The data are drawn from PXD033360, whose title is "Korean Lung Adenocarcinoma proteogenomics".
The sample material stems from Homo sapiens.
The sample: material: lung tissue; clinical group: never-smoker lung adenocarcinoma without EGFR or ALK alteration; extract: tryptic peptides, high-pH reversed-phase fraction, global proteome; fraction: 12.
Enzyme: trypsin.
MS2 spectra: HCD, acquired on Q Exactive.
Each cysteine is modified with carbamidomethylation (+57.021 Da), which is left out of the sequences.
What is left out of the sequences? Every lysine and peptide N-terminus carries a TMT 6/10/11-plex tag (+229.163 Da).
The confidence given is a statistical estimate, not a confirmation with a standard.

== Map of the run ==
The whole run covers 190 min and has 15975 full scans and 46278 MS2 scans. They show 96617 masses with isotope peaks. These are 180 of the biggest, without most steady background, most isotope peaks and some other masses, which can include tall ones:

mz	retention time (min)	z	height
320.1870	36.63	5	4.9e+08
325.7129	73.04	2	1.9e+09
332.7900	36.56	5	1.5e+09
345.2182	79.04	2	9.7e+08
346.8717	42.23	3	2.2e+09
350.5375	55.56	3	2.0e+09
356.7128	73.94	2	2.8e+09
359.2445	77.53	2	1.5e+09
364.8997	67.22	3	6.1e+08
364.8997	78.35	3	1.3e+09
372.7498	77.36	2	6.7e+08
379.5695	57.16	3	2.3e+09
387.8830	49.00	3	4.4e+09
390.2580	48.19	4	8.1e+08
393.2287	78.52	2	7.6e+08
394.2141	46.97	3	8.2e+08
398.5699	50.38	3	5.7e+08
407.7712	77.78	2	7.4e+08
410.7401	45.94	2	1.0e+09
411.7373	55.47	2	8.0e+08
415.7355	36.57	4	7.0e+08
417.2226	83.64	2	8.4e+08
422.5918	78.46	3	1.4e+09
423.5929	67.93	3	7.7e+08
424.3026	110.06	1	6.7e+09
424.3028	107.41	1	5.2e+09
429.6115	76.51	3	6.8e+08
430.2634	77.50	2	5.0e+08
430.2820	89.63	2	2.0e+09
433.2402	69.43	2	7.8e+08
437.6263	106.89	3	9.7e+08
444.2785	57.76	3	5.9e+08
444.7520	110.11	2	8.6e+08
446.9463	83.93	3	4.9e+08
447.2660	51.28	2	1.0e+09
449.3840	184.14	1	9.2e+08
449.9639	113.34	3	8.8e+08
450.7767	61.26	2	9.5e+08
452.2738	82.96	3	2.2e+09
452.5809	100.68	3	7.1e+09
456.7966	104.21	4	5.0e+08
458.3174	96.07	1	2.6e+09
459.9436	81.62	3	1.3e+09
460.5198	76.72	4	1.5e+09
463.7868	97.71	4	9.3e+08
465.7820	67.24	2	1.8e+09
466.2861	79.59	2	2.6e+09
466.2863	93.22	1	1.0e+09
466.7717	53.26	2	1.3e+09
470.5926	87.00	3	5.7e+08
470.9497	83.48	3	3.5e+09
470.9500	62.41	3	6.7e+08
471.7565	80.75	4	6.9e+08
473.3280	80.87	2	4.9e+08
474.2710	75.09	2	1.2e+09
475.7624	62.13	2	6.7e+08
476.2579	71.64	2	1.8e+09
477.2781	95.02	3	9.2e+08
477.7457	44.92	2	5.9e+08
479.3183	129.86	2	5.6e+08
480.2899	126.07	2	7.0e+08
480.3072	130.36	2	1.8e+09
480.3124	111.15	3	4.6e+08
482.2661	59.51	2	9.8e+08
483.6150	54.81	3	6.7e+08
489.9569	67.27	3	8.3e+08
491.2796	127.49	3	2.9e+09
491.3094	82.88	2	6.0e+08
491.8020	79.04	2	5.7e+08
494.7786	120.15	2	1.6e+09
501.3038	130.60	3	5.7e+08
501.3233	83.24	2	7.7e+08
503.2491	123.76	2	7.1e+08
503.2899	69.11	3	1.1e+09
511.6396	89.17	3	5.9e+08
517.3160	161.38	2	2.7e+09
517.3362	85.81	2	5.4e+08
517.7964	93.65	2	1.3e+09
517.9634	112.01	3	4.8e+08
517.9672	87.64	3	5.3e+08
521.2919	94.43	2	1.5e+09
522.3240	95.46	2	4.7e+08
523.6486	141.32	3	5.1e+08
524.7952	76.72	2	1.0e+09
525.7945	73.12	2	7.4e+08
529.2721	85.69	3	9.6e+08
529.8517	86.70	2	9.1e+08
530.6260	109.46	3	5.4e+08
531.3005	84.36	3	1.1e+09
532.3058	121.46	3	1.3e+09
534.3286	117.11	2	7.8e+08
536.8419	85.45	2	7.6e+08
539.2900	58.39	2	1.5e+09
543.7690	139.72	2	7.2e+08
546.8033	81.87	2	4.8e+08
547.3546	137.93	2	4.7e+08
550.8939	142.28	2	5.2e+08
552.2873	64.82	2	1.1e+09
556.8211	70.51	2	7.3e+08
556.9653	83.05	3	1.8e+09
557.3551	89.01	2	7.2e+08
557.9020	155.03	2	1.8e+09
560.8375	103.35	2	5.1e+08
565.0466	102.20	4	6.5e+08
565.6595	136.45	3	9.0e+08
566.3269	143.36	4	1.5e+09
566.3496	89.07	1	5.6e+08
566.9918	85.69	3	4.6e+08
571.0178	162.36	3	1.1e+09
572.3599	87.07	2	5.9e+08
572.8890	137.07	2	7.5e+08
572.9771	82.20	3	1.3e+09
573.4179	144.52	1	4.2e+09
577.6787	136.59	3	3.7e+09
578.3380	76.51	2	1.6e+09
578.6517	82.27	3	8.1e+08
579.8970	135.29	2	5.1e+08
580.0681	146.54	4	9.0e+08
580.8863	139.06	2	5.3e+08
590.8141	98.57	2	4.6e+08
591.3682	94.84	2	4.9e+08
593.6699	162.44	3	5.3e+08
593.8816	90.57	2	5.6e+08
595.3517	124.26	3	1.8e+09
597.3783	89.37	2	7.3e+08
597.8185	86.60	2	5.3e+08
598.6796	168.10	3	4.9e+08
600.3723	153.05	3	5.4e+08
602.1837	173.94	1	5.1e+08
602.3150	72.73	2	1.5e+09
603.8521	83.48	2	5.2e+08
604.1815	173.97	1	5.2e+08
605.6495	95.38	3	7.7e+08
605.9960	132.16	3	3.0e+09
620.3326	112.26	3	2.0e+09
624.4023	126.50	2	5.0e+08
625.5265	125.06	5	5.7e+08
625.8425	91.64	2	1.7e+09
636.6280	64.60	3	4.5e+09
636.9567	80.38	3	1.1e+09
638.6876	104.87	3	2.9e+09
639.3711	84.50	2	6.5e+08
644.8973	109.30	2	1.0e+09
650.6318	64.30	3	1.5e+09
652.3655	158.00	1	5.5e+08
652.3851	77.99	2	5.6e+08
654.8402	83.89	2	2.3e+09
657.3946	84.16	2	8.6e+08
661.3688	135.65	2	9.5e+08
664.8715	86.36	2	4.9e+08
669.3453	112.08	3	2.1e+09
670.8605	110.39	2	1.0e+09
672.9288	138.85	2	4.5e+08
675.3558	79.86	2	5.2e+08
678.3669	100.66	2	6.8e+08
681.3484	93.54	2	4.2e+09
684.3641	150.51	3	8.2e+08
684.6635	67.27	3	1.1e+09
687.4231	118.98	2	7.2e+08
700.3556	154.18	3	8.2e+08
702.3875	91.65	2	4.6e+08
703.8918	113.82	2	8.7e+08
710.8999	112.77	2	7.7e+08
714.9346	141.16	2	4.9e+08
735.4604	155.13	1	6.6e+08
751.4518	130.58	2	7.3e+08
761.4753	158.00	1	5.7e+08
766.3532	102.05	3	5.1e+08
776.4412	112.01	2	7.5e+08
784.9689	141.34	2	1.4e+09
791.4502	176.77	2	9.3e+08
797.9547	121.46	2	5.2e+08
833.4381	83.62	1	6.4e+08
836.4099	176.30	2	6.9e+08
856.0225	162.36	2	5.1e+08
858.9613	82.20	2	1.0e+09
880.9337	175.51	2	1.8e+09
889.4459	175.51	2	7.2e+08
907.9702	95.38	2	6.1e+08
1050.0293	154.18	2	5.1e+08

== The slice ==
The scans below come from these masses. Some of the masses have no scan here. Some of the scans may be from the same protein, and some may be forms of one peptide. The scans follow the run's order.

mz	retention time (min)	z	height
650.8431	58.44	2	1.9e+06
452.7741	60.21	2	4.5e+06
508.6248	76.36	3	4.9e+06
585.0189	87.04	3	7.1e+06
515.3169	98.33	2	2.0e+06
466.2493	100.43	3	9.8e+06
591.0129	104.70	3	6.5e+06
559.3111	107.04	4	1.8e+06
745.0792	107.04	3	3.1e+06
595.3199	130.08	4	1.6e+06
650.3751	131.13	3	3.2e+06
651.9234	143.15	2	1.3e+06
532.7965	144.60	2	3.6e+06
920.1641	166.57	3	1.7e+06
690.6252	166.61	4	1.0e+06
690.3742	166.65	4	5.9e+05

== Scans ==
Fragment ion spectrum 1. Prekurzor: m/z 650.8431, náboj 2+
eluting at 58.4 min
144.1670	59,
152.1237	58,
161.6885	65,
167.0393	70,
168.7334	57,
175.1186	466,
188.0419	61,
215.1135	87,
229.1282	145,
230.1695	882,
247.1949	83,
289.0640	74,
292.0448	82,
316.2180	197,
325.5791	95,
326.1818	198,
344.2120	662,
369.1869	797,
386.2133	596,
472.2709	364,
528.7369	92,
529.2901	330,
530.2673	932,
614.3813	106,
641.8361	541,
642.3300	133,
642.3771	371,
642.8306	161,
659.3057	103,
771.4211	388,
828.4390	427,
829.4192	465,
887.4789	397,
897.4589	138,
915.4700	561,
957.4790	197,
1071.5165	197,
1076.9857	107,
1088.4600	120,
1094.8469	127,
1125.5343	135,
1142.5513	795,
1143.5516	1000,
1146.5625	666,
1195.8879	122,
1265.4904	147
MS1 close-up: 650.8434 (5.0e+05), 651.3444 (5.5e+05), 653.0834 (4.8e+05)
Hits: {"NQGIEGSPGGR": "confident"}
Ion assignments: {"175.1186": "y1", "386.2133": "y4", "530.2673": "y6", "659.3057": "y7", "829.4192": "y9", "957.4790": "y10", "344.2120": "b1", "472.2709": "b2", "529.2901": "b3", "642.3771": "b4", "771.4211": "b5", "828.4390": "b6", "915.4700": "b7", "215.1135": "y2-NH3", "369.1869": "y4-NH3", "897.4589": "b7-H2O", "316.2180": "a1", "614.3813": "a4", "887.4789": "a7", "641.8361": "precursor-H2O++", "642.3300": "precursor-NH3++", "230.1695": "intact tag", "642.8306": "precursor-NH3++ iso1"}

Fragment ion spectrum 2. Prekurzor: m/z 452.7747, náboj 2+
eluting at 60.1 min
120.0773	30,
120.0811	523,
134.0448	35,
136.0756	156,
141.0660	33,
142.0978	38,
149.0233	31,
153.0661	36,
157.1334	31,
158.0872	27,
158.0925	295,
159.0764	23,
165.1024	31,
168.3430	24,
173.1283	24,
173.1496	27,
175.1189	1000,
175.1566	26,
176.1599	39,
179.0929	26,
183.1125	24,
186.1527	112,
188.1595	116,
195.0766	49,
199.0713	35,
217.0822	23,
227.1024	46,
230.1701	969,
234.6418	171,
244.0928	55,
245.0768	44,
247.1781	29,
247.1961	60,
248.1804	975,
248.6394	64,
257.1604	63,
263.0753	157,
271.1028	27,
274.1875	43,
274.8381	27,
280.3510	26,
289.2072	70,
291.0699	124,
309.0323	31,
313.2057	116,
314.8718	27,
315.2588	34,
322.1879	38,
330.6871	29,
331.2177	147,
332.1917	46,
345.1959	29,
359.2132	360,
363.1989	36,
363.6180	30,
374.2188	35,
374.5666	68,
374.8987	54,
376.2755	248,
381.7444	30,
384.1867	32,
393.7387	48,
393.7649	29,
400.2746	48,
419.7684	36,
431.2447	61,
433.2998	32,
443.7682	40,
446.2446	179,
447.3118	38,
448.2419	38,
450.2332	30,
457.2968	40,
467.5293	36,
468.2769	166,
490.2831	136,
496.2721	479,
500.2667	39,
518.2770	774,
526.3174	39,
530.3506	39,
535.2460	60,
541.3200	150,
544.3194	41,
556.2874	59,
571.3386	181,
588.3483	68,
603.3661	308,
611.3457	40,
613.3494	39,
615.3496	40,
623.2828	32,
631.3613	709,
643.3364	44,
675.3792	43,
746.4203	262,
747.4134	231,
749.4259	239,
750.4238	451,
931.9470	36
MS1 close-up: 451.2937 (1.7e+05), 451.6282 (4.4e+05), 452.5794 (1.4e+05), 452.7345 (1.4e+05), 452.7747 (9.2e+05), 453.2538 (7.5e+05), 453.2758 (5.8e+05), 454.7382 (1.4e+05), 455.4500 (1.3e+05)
Hits: {"SGGSIVR": "leaning", "SGGSLVR": "doubtful"}
I/L variants: identical fragment masses.
Ion assignments under the best match: {"175.1189": "y1", "274.1875": "y2", "588.3483": "y6", "431.2447": "b3", "518.2770": "b4", "631.3613": "b5", "158.0925": "y1-NH3", "257.1604": "y2-NH3", "500.2667": "b4-H2O", "613.3494": "b5-H2O", "289.2072": "a1", "490.2831": "a4", "603.3661": "a5", "443.7682": "precursor-H2O++", "230.1701": "intact tag"}

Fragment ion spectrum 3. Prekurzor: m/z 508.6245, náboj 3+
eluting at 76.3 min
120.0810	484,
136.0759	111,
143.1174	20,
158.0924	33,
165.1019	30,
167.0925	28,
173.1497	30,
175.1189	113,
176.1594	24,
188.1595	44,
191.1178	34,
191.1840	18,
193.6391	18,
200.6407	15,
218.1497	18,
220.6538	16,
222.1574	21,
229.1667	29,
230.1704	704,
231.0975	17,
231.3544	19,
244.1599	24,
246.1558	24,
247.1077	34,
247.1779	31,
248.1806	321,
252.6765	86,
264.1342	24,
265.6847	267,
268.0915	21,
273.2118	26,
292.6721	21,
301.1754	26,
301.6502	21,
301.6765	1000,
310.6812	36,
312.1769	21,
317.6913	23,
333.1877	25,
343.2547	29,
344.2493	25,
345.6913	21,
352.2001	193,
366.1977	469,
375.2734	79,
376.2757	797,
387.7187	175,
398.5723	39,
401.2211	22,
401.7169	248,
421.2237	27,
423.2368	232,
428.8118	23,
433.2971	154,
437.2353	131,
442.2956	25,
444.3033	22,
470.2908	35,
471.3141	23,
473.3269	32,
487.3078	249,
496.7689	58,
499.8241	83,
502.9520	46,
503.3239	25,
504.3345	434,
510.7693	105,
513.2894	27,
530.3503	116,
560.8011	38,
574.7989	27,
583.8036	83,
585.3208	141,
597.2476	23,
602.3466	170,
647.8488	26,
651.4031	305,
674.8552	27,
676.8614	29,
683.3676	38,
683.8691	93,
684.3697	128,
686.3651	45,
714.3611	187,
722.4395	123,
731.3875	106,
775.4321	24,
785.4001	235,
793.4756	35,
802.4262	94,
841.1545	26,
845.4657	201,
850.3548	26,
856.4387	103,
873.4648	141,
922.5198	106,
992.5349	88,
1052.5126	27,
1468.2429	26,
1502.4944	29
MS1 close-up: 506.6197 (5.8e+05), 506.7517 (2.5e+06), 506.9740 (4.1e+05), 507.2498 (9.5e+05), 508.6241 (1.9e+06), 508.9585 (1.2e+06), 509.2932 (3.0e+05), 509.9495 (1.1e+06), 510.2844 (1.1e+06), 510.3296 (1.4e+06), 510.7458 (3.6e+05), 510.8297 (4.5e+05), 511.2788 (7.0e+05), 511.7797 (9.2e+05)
Hits: {"RTDEAAFQK": "confident"}
Ion assignments: {"376.2757": "y1", "504.3345": "y2", "651.4031": "y3", "722.4395": "y4", "793.4756": "y5", "922.5198": "y6", "193.6391": "b1++", "244.1599": "b2++", "602.3466": "b3", "301.6765": "b3++", "731.3875": "b4", "366.1977": "b4++", "802.4262": "b5", "401.7169": "b5++", "873.4648": "b6", "437.2353": "b6++", "510.7693": "b7++", "574.7989": "b8++", "487.3078": "y2-NH3", "317.6913": "y3-NH3++", "560.8011": "y8-H2O++", "470.2908": "b2-NH3", "585.3208": "b3-NH3", "292.6721": "b3-H2O++", "714.3611": "b4-NH3", "785.4001": "b5-NH3", "856.4387": "b6-NH3", "845.4657": "a6", "502.9520": "precursor-NH3+++", "120.0810": "Imm-F", "230.1704": "intact tag"}

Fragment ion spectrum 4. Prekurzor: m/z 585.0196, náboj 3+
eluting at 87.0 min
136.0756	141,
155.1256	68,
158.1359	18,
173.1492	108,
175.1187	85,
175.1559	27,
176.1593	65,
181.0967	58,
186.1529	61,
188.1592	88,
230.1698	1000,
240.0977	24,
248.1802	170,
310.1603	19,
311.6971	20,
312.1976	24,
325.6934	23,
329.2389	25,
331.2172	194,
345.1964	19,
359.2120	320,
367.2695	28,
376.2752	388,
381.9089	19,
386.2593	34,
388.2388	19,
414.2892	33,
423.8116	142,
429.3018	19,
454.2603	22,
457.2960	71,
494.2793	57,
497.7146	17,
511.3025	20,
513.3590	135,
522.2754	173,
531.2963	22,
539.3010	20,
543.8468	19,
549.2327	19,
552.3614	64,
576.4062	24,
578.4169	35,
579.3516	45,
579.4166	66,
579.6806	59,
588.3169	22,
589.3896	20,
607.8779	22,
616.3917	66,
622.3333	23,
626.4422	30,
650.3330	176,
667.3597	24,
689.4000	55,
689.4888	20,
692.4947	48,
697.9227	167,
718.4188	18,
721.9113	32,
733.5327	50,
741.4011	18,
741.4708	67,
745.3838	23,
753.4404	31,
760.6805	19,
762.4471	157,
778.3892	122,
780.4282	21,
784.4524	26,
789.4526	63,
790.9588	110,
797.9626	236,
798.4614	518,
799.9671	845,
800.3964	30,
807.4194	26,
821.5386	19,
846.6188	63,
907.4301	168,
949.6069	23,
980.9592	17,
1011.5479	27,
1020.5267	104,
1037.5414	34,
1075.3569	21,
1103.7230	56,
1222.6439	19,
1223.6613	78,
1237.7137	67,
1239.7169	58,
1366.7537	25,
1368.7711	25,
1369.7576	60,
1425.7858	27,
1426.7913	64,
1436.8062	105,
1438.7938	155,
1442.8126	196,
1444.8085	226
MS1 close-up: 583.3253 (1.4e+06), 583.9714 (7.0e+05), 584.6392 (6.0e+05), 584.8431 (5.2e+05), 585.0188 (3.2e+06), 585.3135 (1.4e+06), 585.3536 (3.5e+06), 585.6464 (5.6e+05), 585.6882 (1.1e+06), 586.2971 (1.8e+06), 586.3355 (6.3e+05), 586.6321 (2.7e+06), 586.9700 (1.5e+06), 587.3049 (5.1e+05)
Hits: {"EYQQELKK": "confident"}
Ion assignments: {"376.2752": "y1", "733.5327": "y2", "367.2695": "y2++", "846.6188": "y3", "423.8116": "y3++", "1103.7230": "y5", "552.3614": "y5++", "616.3917": "y6++", "697.9227": "y7++", "359.2120": "b1", "522.2754": "b2", "650.3330": "b3", "778.3892": "b4", "907.4301": "b5", "1020.5267": "b6", "543.8468": "y5-NH3++", "607.8779": "y6-NH3++", "331.2172": "a1", "494.2793": "a2", "622.3333": "a3", "549.2327": "int. YQQE", "136.0756": "Imm-Y", "230.1698": "intact tag"}

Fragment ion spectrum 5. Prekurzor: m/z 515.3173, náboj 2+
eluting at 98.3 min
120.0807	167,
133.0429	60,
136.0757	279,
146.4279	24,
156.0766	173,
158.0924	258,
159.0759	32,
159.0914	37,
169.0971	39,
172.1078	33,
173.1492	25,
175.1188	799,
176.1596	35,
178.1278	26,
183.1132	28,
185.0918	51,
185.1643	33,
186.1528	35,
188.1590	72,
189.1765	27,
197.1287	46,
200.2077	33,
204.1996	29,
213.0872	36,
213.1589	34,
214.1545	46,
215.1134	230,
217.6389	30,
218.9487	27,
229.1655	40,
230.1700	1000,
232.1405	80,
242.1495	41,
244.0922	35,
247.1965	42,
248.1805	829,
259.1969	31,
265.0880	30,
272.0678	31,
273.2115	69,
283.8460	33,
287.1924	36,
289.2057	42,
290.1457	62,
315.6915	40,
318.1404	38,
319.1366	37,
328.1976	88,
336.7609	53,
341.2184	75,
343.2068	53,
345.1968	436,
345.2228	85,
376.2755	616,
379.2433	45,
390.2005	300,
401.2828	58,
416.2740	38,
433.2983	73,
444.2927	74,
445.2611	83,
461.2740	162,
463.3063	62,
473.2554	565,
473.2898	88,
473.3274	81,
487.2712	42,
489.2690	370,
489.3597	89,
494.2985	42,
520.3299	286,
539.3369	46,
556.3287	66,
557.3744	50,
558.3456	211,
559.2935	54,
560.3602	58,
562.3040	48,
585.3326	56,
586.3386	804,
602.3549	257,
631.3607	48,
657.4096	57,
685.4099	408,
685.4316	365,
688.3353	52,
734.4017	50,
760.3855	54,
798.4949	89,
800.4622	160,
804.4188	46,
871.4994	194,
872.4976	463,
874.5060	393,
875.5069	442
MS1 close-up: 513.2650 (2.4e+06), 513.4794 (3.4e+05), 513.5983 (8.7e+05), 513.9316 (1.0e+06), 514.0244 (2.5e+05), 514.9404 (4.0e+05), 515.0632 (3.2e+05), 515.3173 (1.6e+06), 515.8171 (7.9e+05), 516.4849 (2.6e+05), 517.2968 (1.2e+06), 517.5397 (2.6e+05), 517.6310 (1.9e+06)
Hits: {"DQLVLGR": "confident"}
Ion assignments: {"175.1188": "y1", "232.1405": "y2", "345.2228": "y3", "444.2927": "y4", "557.3744": "y5", "685.4316": "y6", "345.1968": "b1", "473.2554": "b2", "586.3386": "b3", "685.4099": "b4", "798.4949": "b5", "158.0924": "y1-NH3", "215.1134": "y2-NH3", "328.1976": "y3-NH3", "445.2611": "a2", "558.3456": "a3", "657.4096": "a4", "341.2184": "int. QLV", "230.1700": "intact tag"}

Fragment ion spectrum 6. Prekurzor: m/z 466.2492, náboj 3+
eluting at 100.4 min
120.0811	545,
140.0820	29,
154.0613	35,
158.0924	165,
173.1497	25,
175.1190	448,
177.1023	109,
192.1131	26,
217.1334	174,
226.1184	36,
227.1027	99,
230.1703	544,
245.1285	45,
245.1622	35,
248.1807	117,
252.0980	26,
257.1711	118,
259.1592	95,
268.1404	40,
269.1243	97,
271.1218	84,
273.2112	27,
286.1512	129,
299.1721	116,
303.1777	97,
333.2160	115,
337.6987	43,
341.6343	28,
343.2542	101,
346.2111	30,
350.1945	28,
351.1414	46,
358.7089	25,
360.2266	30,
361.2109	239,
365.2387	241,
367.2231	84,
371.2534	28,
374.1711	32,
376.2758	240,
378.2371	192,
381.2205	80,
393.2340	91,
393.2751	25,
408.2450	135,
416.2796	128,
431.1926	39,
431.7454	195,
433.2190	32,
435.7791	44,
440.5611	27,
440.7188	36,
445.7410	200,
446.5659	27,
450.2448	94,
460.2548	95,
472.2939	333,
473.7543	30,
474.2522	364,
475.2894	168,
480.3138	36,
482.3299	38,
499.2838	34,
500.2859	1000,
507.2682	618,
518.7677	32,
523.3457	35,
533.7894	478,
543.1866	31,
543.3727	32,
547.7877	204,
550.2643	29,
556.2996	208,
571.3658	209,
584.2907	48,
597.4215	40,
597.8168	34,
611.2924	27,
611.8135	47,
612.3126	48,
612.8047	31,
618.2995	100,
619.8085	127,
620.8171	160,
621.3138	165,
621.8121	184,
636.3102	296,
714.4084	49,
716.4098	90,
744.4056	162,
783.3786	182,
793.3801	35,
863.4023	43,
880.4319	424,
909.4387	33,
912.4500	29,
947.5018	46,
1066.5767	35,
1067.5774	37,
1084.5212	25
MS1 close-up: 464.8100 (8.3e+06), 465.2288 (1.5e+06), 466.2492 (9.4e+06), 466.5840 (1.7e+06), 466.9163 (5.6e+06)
Hits: {"MRPFEGFQR": "confident"}
Ion assignments: {"175.1190": "y1", "303.1777": "y2", "450.2448": "y3", "507.2682": "y4", "636.3102": "y5", "783.3786": "y6", "880.4319": "y7", "440.7188": "y7++", "518.7677": "y8++", "361.2109": "b1", "259.1592": "b2++", "381.2205": "b4++", "445.7410": "b5++", "947.5018": "b6", "474.2522": "b6++", "547.7877": "b7++", "611.8135": "b8++", "158.0924": "y1-NH3", "286.1512": "y2-NH3", "433.2190": "y3-NH3", "618.2995": "y5-H2O", "863.4023": "y7-NH3", "500.2859": "b2-NH3", "299.1721": "b3-NH3++", "744.4056": "b4-NH3", "333.2160": "a1", "217.1334": "int. PF-CO", "245.1285": "int. PF", "374.1711": "int. PFE", "431.1926": "int. PFEG", "120.0811": "Imm-F", "230.1703": "intact tag", "612.3126": "b8++ iso1"}

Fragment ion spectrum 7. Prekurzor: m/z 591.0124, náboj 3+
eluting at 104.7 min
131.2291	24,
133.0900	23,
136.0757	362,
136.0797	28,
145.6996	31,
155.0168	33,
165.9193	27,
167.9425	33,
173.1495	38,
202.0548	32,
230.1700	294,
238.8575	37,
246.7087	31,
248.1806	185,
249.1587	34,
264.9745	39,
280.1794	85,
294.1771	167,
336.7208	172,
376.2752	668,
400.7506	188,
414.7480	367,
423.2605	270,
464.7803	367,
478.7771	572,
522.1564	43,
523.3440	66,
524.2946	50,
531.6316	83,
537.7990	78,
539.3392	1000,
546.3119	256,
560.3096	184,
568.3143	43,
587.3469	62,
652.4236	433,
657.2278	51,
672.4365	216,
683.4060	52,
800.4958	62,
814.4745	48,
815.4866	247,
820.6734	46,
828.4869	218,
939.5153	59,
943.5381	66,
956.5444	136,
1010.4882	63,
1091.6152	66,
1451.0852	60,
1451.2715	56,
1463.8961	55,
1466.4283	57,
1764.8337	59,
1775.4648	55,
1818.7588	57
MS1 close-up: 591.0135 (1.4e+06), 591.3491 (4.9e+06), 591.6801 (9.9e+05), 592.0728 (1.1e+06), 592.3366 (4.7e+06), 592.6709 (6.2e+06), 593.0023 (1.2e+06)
Hits: {"RGGSIQQYIYK": "confident"}
Ion assignments: {"376.2752": "y1", "539.3392": "y2", "652.4236": "y3", "815.4866": "y4", "943.5381": "y5", "587.3469": "b4", "294.1771": "b4++", "828.4869": "b6", "414.7480": "b6++", "956.5444": "b7", "478.7771": "b7++", "560.3096": "b8++", "683.4060": "b5-NH3", "939.5153": "b7-NH3", "800.4958": "a6", "136.0757": "Imm-Y", "230.1700": "intact tag"}

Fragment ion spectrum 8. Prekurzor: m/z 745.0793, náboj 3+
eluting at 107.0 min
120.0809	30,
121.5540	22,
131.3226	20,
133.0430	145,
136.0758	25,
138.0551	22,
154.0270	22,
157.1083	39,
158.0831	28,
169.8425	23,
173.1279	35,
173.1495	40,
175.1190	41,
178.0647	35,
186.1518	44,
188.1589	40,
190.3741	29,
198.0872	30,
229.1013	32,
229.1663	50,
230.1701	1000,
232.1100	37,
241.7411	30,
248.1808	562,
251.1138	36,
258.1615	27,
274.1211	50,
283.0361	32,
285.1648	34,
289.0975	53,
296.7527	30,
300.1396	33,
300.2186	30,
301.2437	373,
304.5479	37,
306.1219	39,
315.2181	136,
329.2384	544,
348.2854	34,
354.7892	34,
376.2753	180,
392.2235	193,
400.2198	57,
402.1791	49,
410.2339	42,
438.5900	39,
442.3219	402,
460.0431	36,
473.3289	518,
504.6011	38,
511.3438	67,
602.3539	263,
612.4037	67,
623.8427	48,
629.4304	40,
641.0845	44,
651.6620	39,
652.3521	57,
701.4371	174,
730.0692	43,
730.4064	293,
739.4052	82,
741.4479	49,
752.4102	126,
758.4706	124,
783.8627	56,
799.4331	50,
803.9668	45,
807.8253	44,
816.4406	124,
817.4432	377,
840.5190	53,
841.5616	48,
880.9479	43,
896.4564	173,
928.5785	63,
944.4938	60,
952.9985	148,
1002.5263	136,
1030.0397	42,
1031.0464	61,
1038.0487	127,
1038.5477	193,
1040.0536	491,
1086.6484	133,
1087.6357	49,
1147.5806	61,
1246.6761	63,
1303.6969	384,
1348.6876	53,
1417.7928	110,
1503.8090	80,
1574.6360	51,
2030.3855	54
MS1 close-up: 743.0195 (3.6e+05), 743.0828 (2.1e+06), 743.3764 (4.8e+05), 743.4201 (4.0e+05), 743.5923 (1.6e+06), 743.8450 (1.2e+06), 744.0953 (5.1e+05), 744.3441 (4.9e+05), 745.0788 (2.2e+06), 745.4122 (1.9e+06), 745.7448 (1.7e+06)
Hits: {"VLCQSLGCGTAVERPK": "confident"}
Ion assignments: {"376.2753": "y1", "473.3289": "y2", "629.4304": "y3", "315.2181": "y3++", "758.4706": "y4", "928.5785": "y6", "1086.6484": "y8", "1246.6761": "y9", "623.8427": "y9++", "1303.6969": "y10", "652.3521": "y10++", "1503.8090": "y12", "752.4102": "y12++", "816.4406": "y13++", "896.4564": "y14++", "952.9985": "y15++", "329.2384": "b1", "442.3219": "b2", "602.3539": "b3", "730.4064": "b4", "817.4432": "b5", "1147.5806": "b8", "880.9479": "b14++", "612.4037": "y3-NH3", "741.4479": "y4-NH3", "840.5190": "y5-NH3", "799.4331": "b5-H2O", "301.2437": "a1", "739.4052": "precursor-NH3+++", "274.1211": "int. LC", "289.0975": "int. CQ", "402.1791": "int. LCQ", "133.0430": "Imm-C(cam)", "230.1701": "intact tag"}

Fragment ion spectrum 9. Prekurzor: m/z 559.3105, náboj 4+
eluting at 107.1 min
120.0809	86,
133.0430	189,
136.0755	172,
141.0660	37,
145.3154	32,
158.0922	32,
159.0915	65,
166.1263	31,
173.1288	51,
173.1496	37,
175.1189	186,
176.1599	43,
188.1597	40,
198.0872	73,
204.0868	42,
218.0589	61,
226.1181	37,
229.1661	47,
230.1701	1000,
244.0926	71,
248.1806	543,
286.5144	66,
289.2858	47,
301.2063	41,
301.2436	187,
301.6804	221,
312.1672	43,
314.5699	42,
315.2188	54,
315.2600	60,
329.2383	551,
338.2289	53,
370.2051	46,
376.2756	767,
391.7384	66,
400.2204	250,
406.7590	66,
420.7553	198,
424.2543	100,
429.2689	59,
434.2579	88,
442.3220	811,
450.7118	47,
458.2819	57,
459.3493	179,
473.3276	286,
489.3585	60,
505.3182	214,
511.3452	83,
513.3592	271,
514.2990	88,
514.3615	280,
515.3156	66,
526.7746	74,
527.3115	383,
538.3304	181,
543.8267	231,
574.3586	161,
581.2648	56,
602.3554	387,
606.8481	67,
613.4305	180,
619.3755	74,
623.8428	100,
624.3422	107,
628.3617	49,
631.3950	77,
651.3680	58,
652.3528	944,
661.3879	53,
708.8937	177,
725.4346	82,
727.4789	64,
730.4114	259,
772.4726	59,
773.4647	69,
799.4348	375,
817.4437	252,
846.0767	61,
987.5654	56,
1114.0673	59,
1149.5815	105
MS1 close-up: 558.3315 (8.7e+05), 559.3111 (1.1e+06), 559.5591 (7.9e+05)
Hits: {"VLCQSLGCGTAVERPK isolated at M+1": "confident"}
Ion assignments: {"376.2756": "y1", "473.3276": "y2", "315.2188": "y3++", "429.2689": "y5++", "515.3156": "y7++", "543.8267": "y8++", "623.8428": "y9++", "652.3528": "y10++", "708.8937": "y11++", "329.2383": "b1", "442.3220": "b2", "602.3554": "b3", "730.4114": "b4", "817.4437": "b5", "799.4348": "b5-H2O", "301.2436": "a1", "574.3586": "a3", "218.0589": "int. GC", "133.0430": "Imm-C(cam)", "230.1701": "intact tag", "624.3422": "y9++ iso1"}

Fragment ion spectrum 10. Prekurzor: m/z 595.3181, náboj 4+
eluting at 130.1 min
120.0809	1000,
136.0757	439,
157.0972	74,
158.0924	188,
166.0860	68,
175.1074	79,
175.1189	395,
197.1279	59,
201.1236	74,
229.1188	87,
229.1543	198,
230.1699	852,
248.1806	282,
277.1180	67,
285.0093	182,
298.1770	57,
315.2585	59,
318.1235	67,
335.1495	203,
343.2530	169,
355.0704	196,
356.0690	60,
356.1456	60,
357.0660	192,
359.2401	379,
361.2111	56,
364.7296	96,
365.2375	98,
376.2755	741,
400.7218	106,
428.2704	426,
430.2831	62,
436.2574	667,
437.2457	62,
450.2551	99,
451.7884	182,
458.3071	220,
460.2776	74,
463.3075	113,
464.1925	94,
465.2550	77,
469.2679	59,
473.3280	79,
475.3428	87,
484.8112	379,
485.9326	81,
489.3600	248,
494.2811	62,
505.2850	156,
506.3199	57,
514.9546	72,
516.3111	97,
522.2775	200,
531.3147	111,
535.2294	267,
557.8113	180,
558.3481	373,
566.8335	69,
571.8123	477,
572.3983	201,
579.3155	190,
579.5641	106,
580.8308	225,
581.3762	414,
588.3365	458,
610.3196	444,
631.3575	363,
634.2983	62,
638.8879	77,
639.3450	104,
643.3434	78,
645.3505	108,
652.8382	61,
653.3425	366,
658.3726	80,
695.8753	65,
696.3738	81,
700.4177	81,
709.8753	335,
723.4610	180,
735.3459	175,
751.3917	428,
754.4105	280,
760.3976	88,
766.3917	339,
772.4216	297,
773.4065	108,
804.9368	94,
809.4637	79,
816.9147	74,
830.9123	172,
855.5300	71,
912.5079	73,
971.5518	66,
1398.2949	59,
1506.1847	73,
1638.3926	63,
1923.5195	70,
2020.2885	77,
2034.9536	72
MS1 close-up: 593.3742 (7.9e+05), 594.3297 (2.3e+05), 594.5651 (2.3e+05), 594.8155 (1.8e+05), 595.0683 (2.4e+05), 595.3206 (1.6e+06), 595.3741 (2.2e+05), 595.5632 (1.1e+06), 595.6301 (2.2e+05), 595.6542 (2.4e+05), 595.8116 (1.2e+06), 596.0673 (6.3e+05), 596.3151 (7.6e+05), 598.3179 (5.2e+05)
Hits: {"IWEDRNVYPEEM[Oxidation]IVALR": "fairly confident"}
Ion assignments: {"175.1189": "y1", "359.2401": "y3", "458.3071": "y4", "343.2530": "b1", "658.3726": "b3", "773.4065": "b4", "465.2550": "b5++", "522.2775": "b6++", "571.8123": "b7++", "653.3425": "b8++", "766.3917": "b10++", "830.9123": "b11++", "158.0924": "y1-NH3", "315.2585": "a1", "579.3155": "precursor-CH4SO++++", "136.0757": "Imm-Y", "230.1699": "intact tag", "579.5641": "precursor-CH4SO++++ iso1"}

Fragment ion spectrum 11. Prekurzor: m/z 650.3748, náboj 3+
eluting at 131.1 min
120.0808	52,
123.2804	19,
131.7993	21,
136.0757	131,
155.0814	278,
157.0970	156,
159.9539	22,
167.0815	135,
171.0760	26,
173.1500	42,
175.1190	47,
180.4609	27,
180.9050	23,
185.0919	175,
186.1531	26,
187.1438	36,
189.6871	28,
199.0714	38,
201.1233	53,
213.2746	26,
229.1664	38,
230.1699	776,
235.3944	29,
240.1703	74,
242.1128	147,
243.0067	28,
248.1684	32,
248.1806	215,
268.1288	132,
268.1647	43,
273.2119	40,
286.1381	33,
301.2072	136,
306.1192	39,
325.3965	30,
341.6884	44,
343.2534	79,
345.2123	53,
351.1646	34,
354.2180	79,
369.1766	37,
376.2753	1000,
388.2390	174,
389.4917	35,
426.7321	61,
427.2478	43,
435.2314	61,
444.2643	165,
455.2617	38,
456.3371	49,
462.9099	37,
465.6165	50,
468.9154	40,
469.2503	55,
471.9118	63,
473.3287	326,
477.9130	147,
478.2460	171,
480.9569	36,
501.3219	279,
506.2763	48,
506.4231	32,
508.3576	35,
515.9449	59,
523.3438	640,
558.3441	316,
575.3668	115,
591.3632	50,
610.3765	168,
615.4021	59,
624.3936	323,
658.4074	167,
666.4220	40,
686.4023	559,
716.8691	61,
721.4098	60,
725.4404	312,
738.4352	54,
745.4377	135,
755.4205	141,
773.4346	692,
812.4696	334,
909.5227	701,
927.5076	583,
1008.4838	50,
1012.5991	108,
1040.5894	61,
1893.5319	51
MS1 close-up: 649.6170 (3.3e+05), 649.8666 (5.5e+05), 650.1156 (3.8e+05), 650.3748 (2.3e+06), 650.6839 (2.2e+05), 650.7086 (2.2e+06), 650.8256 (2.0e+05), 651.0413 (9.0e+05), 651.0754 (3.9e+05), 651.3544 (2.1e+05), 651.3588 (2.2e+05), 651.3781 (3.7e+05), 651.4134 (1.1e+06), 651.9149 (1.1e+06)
Hits: {"ASIGQSPGLPSTTFK": "confident"}
Ion assignments: {"376.2753": "y1", "523.3438": "y2", "624.3936": "y3", "725.4404": "y4", "812.4696": "y5", "909.5227": "y6", "455.2617": "y6++", "301.2072": "b1", "388.2390": "b2", "501.3219": "b3", "558.3441": "b4", "686.4023": "b5", "773.4346": "b6", "927.5076": "b8", "1040.5894": "b9", "354.2180": "y4-H2O++", "755.4205": "b6-H2O", "273.2119": "a1", "473.3287": "a3", "658.4074": "a5", "745.4377": "a6", "1012.5991": "a9", "155.0814": "int. PG", "157.0970": "int. SP-CO", "167.0815": "int. SP-H2O", "185.0919": "int. SP", "201.1233": "int. SI", "242.1128": "int. SPG", "268.1288": "int. PST-H2O", "268.1647": "int. PGL", "286.1381": "int. PST", "120.0808": "Imm-F", "230.1699": "intact tag"}

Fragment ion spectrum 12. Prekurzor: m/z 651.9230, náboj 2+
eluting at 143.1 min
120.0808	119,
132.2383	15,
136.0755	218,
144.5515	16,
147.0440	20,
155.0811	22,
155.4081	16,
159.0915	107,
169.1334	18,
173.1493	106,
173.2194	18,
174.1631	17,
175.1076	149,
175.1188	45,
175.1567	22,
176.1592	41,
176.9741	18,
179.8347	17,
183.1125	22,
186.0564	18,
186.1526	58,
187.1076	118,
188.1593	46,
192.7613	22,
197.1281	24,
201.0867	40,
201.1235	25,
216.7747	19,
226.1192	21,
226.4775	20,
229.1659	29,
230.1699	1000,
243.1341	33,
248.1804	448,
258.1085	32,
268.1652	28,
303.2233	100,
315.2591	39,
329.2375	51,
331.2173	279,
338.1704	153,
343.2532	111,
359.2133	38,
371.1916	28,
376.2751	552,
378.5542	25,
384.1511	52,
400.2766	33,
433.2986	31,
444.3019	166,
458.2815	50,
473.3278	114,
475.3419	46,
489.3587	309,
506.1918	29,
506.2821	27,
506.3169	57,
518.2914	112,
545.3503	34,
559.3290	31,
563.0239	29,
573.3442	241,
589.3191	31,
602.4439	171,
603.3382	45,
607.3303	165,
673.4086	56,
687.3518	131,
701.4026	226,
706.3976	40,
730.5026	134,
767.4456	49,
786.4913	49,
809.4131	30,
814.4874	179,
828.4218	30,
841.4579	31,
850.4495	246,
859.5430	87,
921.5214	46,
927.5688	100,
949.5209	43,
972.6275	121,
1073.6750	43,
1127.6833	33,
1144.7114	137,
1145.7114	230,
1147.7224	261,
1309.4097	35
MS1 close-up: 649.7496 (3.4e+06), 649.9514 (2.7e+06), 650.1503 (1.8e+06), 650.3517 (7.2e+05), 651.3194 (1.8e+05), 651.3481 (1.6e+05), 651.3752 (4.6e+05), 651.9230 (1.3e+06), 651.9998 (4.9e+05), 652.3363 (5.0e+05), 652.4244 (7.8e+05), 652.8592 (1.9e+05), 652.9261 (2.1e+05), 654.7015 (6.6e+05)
Hits: {"TLEQLLK": "confident"}
Ion assignments: {"376.2751": "y1", "489.3587": "y2", "602.4439": "y3", "730.5026": "y4", "859.5430": "y5", "972.6275": "y6", "331.2173": "b1", "444.3019": "b2", "573.3442": "b3", "701.4026": "b4", "814.4874": "b5", "927.5688": "b6", "303.2233": "a1", "545.3503": "a3", "673.4086": "a4", "786.4913": "a5", "371.1916": "int. LEQ", "230.1699": "intact tag"}

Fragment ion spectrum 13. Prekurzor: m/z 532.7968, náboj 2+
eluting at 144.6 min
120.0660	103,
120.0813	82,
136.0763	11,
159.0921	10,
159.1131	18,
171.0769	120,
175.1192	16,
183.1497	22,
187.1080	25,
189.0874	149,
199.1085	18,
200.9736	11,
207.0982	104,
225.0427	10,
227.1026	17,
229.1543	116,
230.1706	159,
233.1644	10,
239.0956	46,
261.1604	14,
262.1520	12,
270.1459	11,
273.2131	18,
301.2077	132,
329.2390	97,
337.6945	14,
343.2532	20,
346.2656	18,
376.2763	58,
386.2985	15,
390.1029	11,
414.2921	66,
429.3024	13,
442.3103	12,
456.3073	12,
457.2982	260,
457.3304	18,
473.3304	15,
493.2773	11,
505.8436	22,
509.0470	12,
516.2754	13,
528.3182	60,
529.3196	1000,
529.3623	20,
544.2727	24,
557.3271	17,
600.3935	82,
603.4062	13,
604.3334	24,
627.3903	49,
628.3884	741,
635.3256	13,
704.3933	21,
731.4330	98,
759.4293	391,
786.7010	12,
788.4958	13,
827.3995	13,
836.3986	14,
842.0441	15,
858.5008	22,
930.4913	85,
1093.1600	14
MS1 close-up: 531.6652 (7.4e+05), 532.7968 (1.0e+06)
Hits: {"ALDVMVST": "confident"}
Ion assignments: {"120.0660": "y1", "207.0982": "y2", "301.2077": "b1", "414.2921": "b2", "529.3196": "b3", "628.3884": "b4", "759.4293": "b5", "858.5008": "b6", "189.0874": "y2-H2O", "273.2131": "a1", "386.2985": "a2", "600.3935": "a4", "731.4330": "a5", "159.1131": "int. VS-CO", "187.1080": "int. VS", "230.1706": "intact tag"}

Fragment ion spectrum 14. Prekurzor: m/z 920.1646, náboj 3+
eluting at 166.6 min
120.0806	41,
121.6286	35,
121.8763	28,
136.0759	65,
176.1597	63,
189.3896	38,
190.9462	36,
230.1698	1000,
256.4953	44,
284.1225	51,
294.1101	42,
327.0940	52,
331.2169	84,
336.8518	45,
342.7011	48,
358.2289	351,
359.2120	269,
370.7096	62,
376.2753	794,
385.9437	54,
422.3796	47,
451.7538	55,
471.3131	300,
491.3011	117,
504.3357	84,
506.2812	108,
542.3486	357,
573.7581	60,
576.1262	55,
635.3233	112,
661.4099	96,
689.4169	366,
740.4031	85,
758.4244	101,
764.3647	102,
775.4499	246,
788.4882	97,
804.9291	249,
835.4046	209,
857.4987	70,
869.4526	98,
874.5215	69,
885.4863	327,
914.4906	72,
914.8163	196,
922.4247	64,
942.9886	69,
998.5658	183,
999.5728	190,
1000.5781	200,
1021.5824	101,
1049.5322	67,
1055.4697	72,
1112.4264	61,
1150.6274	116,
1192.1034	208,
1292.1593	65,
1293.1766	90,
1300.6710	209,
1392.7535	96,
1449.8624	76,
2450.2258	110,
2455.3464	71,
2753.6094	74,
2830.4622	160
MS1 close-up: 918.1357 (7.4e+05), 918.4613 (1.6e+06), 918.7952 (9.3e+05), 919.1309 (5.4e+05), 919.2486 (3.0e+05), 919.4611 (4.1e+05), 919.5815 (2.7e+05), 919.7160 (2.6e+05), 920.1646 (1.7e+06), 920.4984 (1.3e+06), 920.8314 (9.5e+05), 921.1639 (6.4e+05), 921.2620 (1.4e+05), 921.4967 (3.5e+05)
Hits: {"EFEEASSKLEEFVNGLDK": "confident"}
Ion assignments: {"376.2753": "y1", "491.3011": "y2", "661.4099": "y4", "775.4499": "y5", "874.5215": "y6", "1021.5824": "y7", "1150.6274": "y8", "1392.7535": "y10", "359.2120": "b1", "506.2812": "b2", "635.3233": "b3", "764.3647": "b4", "835.4046": "b5", "922.4247": "b6", "740.4031": "b9++", "804.9291": "b10++", "869.4526": "b11++", "942.9886": "b12++", "1049.5322": "b14++", "1192.1034": "b17++", "758.4244": "y5-NH3", "857.4987": "y6-NH3", "331.2169": "a1", "914.4906": "precursor-NH3+++", "120.0806": "Imm-F", "230.1698": "intact tag"}

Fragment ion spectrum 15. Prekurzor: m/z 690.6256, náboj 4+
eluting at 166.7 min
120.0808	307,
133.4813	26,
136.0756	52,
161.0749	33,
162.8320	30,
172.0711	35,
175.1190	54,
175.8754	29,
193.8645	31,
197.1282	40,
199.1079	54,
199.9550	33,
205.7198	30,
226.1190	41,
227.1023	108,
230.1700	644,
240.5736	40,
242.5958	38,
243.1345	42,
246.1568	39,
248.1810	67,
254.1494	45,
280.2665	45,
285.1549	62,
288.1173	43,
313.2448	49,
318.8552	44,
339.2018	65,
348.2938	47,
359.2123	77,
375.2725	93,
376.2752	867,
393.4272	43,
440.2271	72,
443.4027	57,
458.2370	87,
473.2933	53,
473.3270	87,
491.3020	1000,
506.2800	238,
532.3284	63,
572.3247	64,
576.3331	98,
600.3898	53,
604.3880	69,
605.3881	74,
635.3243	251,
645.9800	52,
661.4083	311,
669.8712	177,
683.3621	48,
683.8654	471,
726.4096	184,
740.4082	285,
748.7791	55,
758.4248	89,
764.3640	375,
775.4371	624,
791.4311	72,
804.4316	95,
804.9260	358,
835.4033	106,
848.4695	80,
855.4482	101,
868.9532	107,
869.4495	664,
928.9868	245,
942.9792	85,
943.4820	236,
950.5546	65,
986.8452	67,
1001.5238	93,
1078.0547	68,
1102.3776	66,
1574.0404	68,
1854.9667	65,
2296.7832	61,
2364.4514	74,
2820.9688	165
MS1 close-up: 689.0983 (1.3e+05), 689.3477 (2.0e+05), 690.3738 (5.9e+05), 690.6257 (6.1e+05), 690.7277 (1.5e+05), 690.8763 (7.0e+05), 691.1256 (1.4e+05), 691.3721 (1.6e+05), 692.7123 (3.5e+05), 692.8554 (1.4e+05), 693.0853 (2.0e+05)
Hits: {"EFEEASSKLEEFVNGLDK isolated at M+1": "confident"}
Ion assignments: {"376.2752": "y1", "491.3020": "y2", "246.1568": "y2++", "604.3880": "y3", "661.4083": "y4", "359.2123": "b1", "506.2800": "b2", "635.3243": "b3", "764.3640": "b4", "835.4033": "b5", "683.8654": "b8++", "740.4082": "b9++", "804.9260": "b10++", "869.4495": "b11++", "942.9792": "b12++", "1078.0547": "b15++", "473.2933": "y2-H2O", "758.4248": "y5-NH3", "172.0711": "int. NG", "243.1345": "int. LE", "285.1549": "int. NGL", "288.1173": "int. EAS", "532.3284": "int. SSK", "600.3898": "int. KLE", "120.0808": "Imm-F", "230.1700": "intact tag", "605.3881": "y3 iso1", "943.4820": "b12++ iso1"}

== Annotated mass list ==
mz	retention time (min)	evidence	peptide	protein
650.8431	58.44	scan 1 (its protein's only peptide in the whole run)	NQGIEGSPGGR	CCDC9B (rests on one peptide)
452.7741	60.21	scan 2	SGGSIVR (I or L uncertain)	EPS8 (or a close relative)
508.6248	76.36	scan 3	RTDEAAFQK	S100A4
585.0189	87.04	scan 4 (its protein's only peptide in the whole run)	EYQQELKK	DOCK8 (rests on one peptide)
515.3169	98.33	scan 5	DQLVLGR	TELO2 (or a close relative)
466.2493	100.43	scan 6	MRPFEGFQR	HNRNPUL1
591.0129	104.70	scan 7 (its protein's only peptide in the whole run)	RGGSIQQYIYK	PRG4 (rests on one peptide)
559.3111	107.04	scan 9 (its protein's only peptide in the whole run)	VLCQSLGCGTAVERPK isolated at M+1	CD6 (rests on one peptide)
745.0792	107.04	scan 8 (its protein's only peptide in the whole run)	VLCQSLGCGTAVERPK	CD6 (rests on one peptide)
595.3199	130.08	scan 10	IWEDRNVYPEEM[Oxidation]IVALR	RPRD2
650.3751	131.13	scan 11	ASIGQSPGLPSTTFK	RPRD2
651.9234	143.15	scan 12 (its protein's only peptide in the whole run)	TLEQLLK	DYNC2H1 (rests on one peptide)
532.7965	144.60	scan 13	ALDVMVST	S100A4
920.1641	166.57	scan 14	EFEEASSKLEEFVNGLDK	RPRD2
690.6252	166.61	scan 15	EFEEASSKLEEFVNGLDK isolated at M+1	RPRD2
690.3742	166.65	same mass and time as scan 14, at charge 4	EFEEASSKLEEFVNGLDK	RPRD2

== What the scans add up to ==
- Scans 3 and 13: 2 peptides of Protein S100-A4 (S100A4, P26447). These scans cover residues 8-15 and 49-57 of its 101 residues.
- Scans 10, 11, 14 and 15: 3 peptides of Regulation of nuclear pre-mRNA domain-containing protein 2 (RPRD2, Q5VT52). These scans cover residues 126-142, 242-259 and 609-623 of its 1461 residues.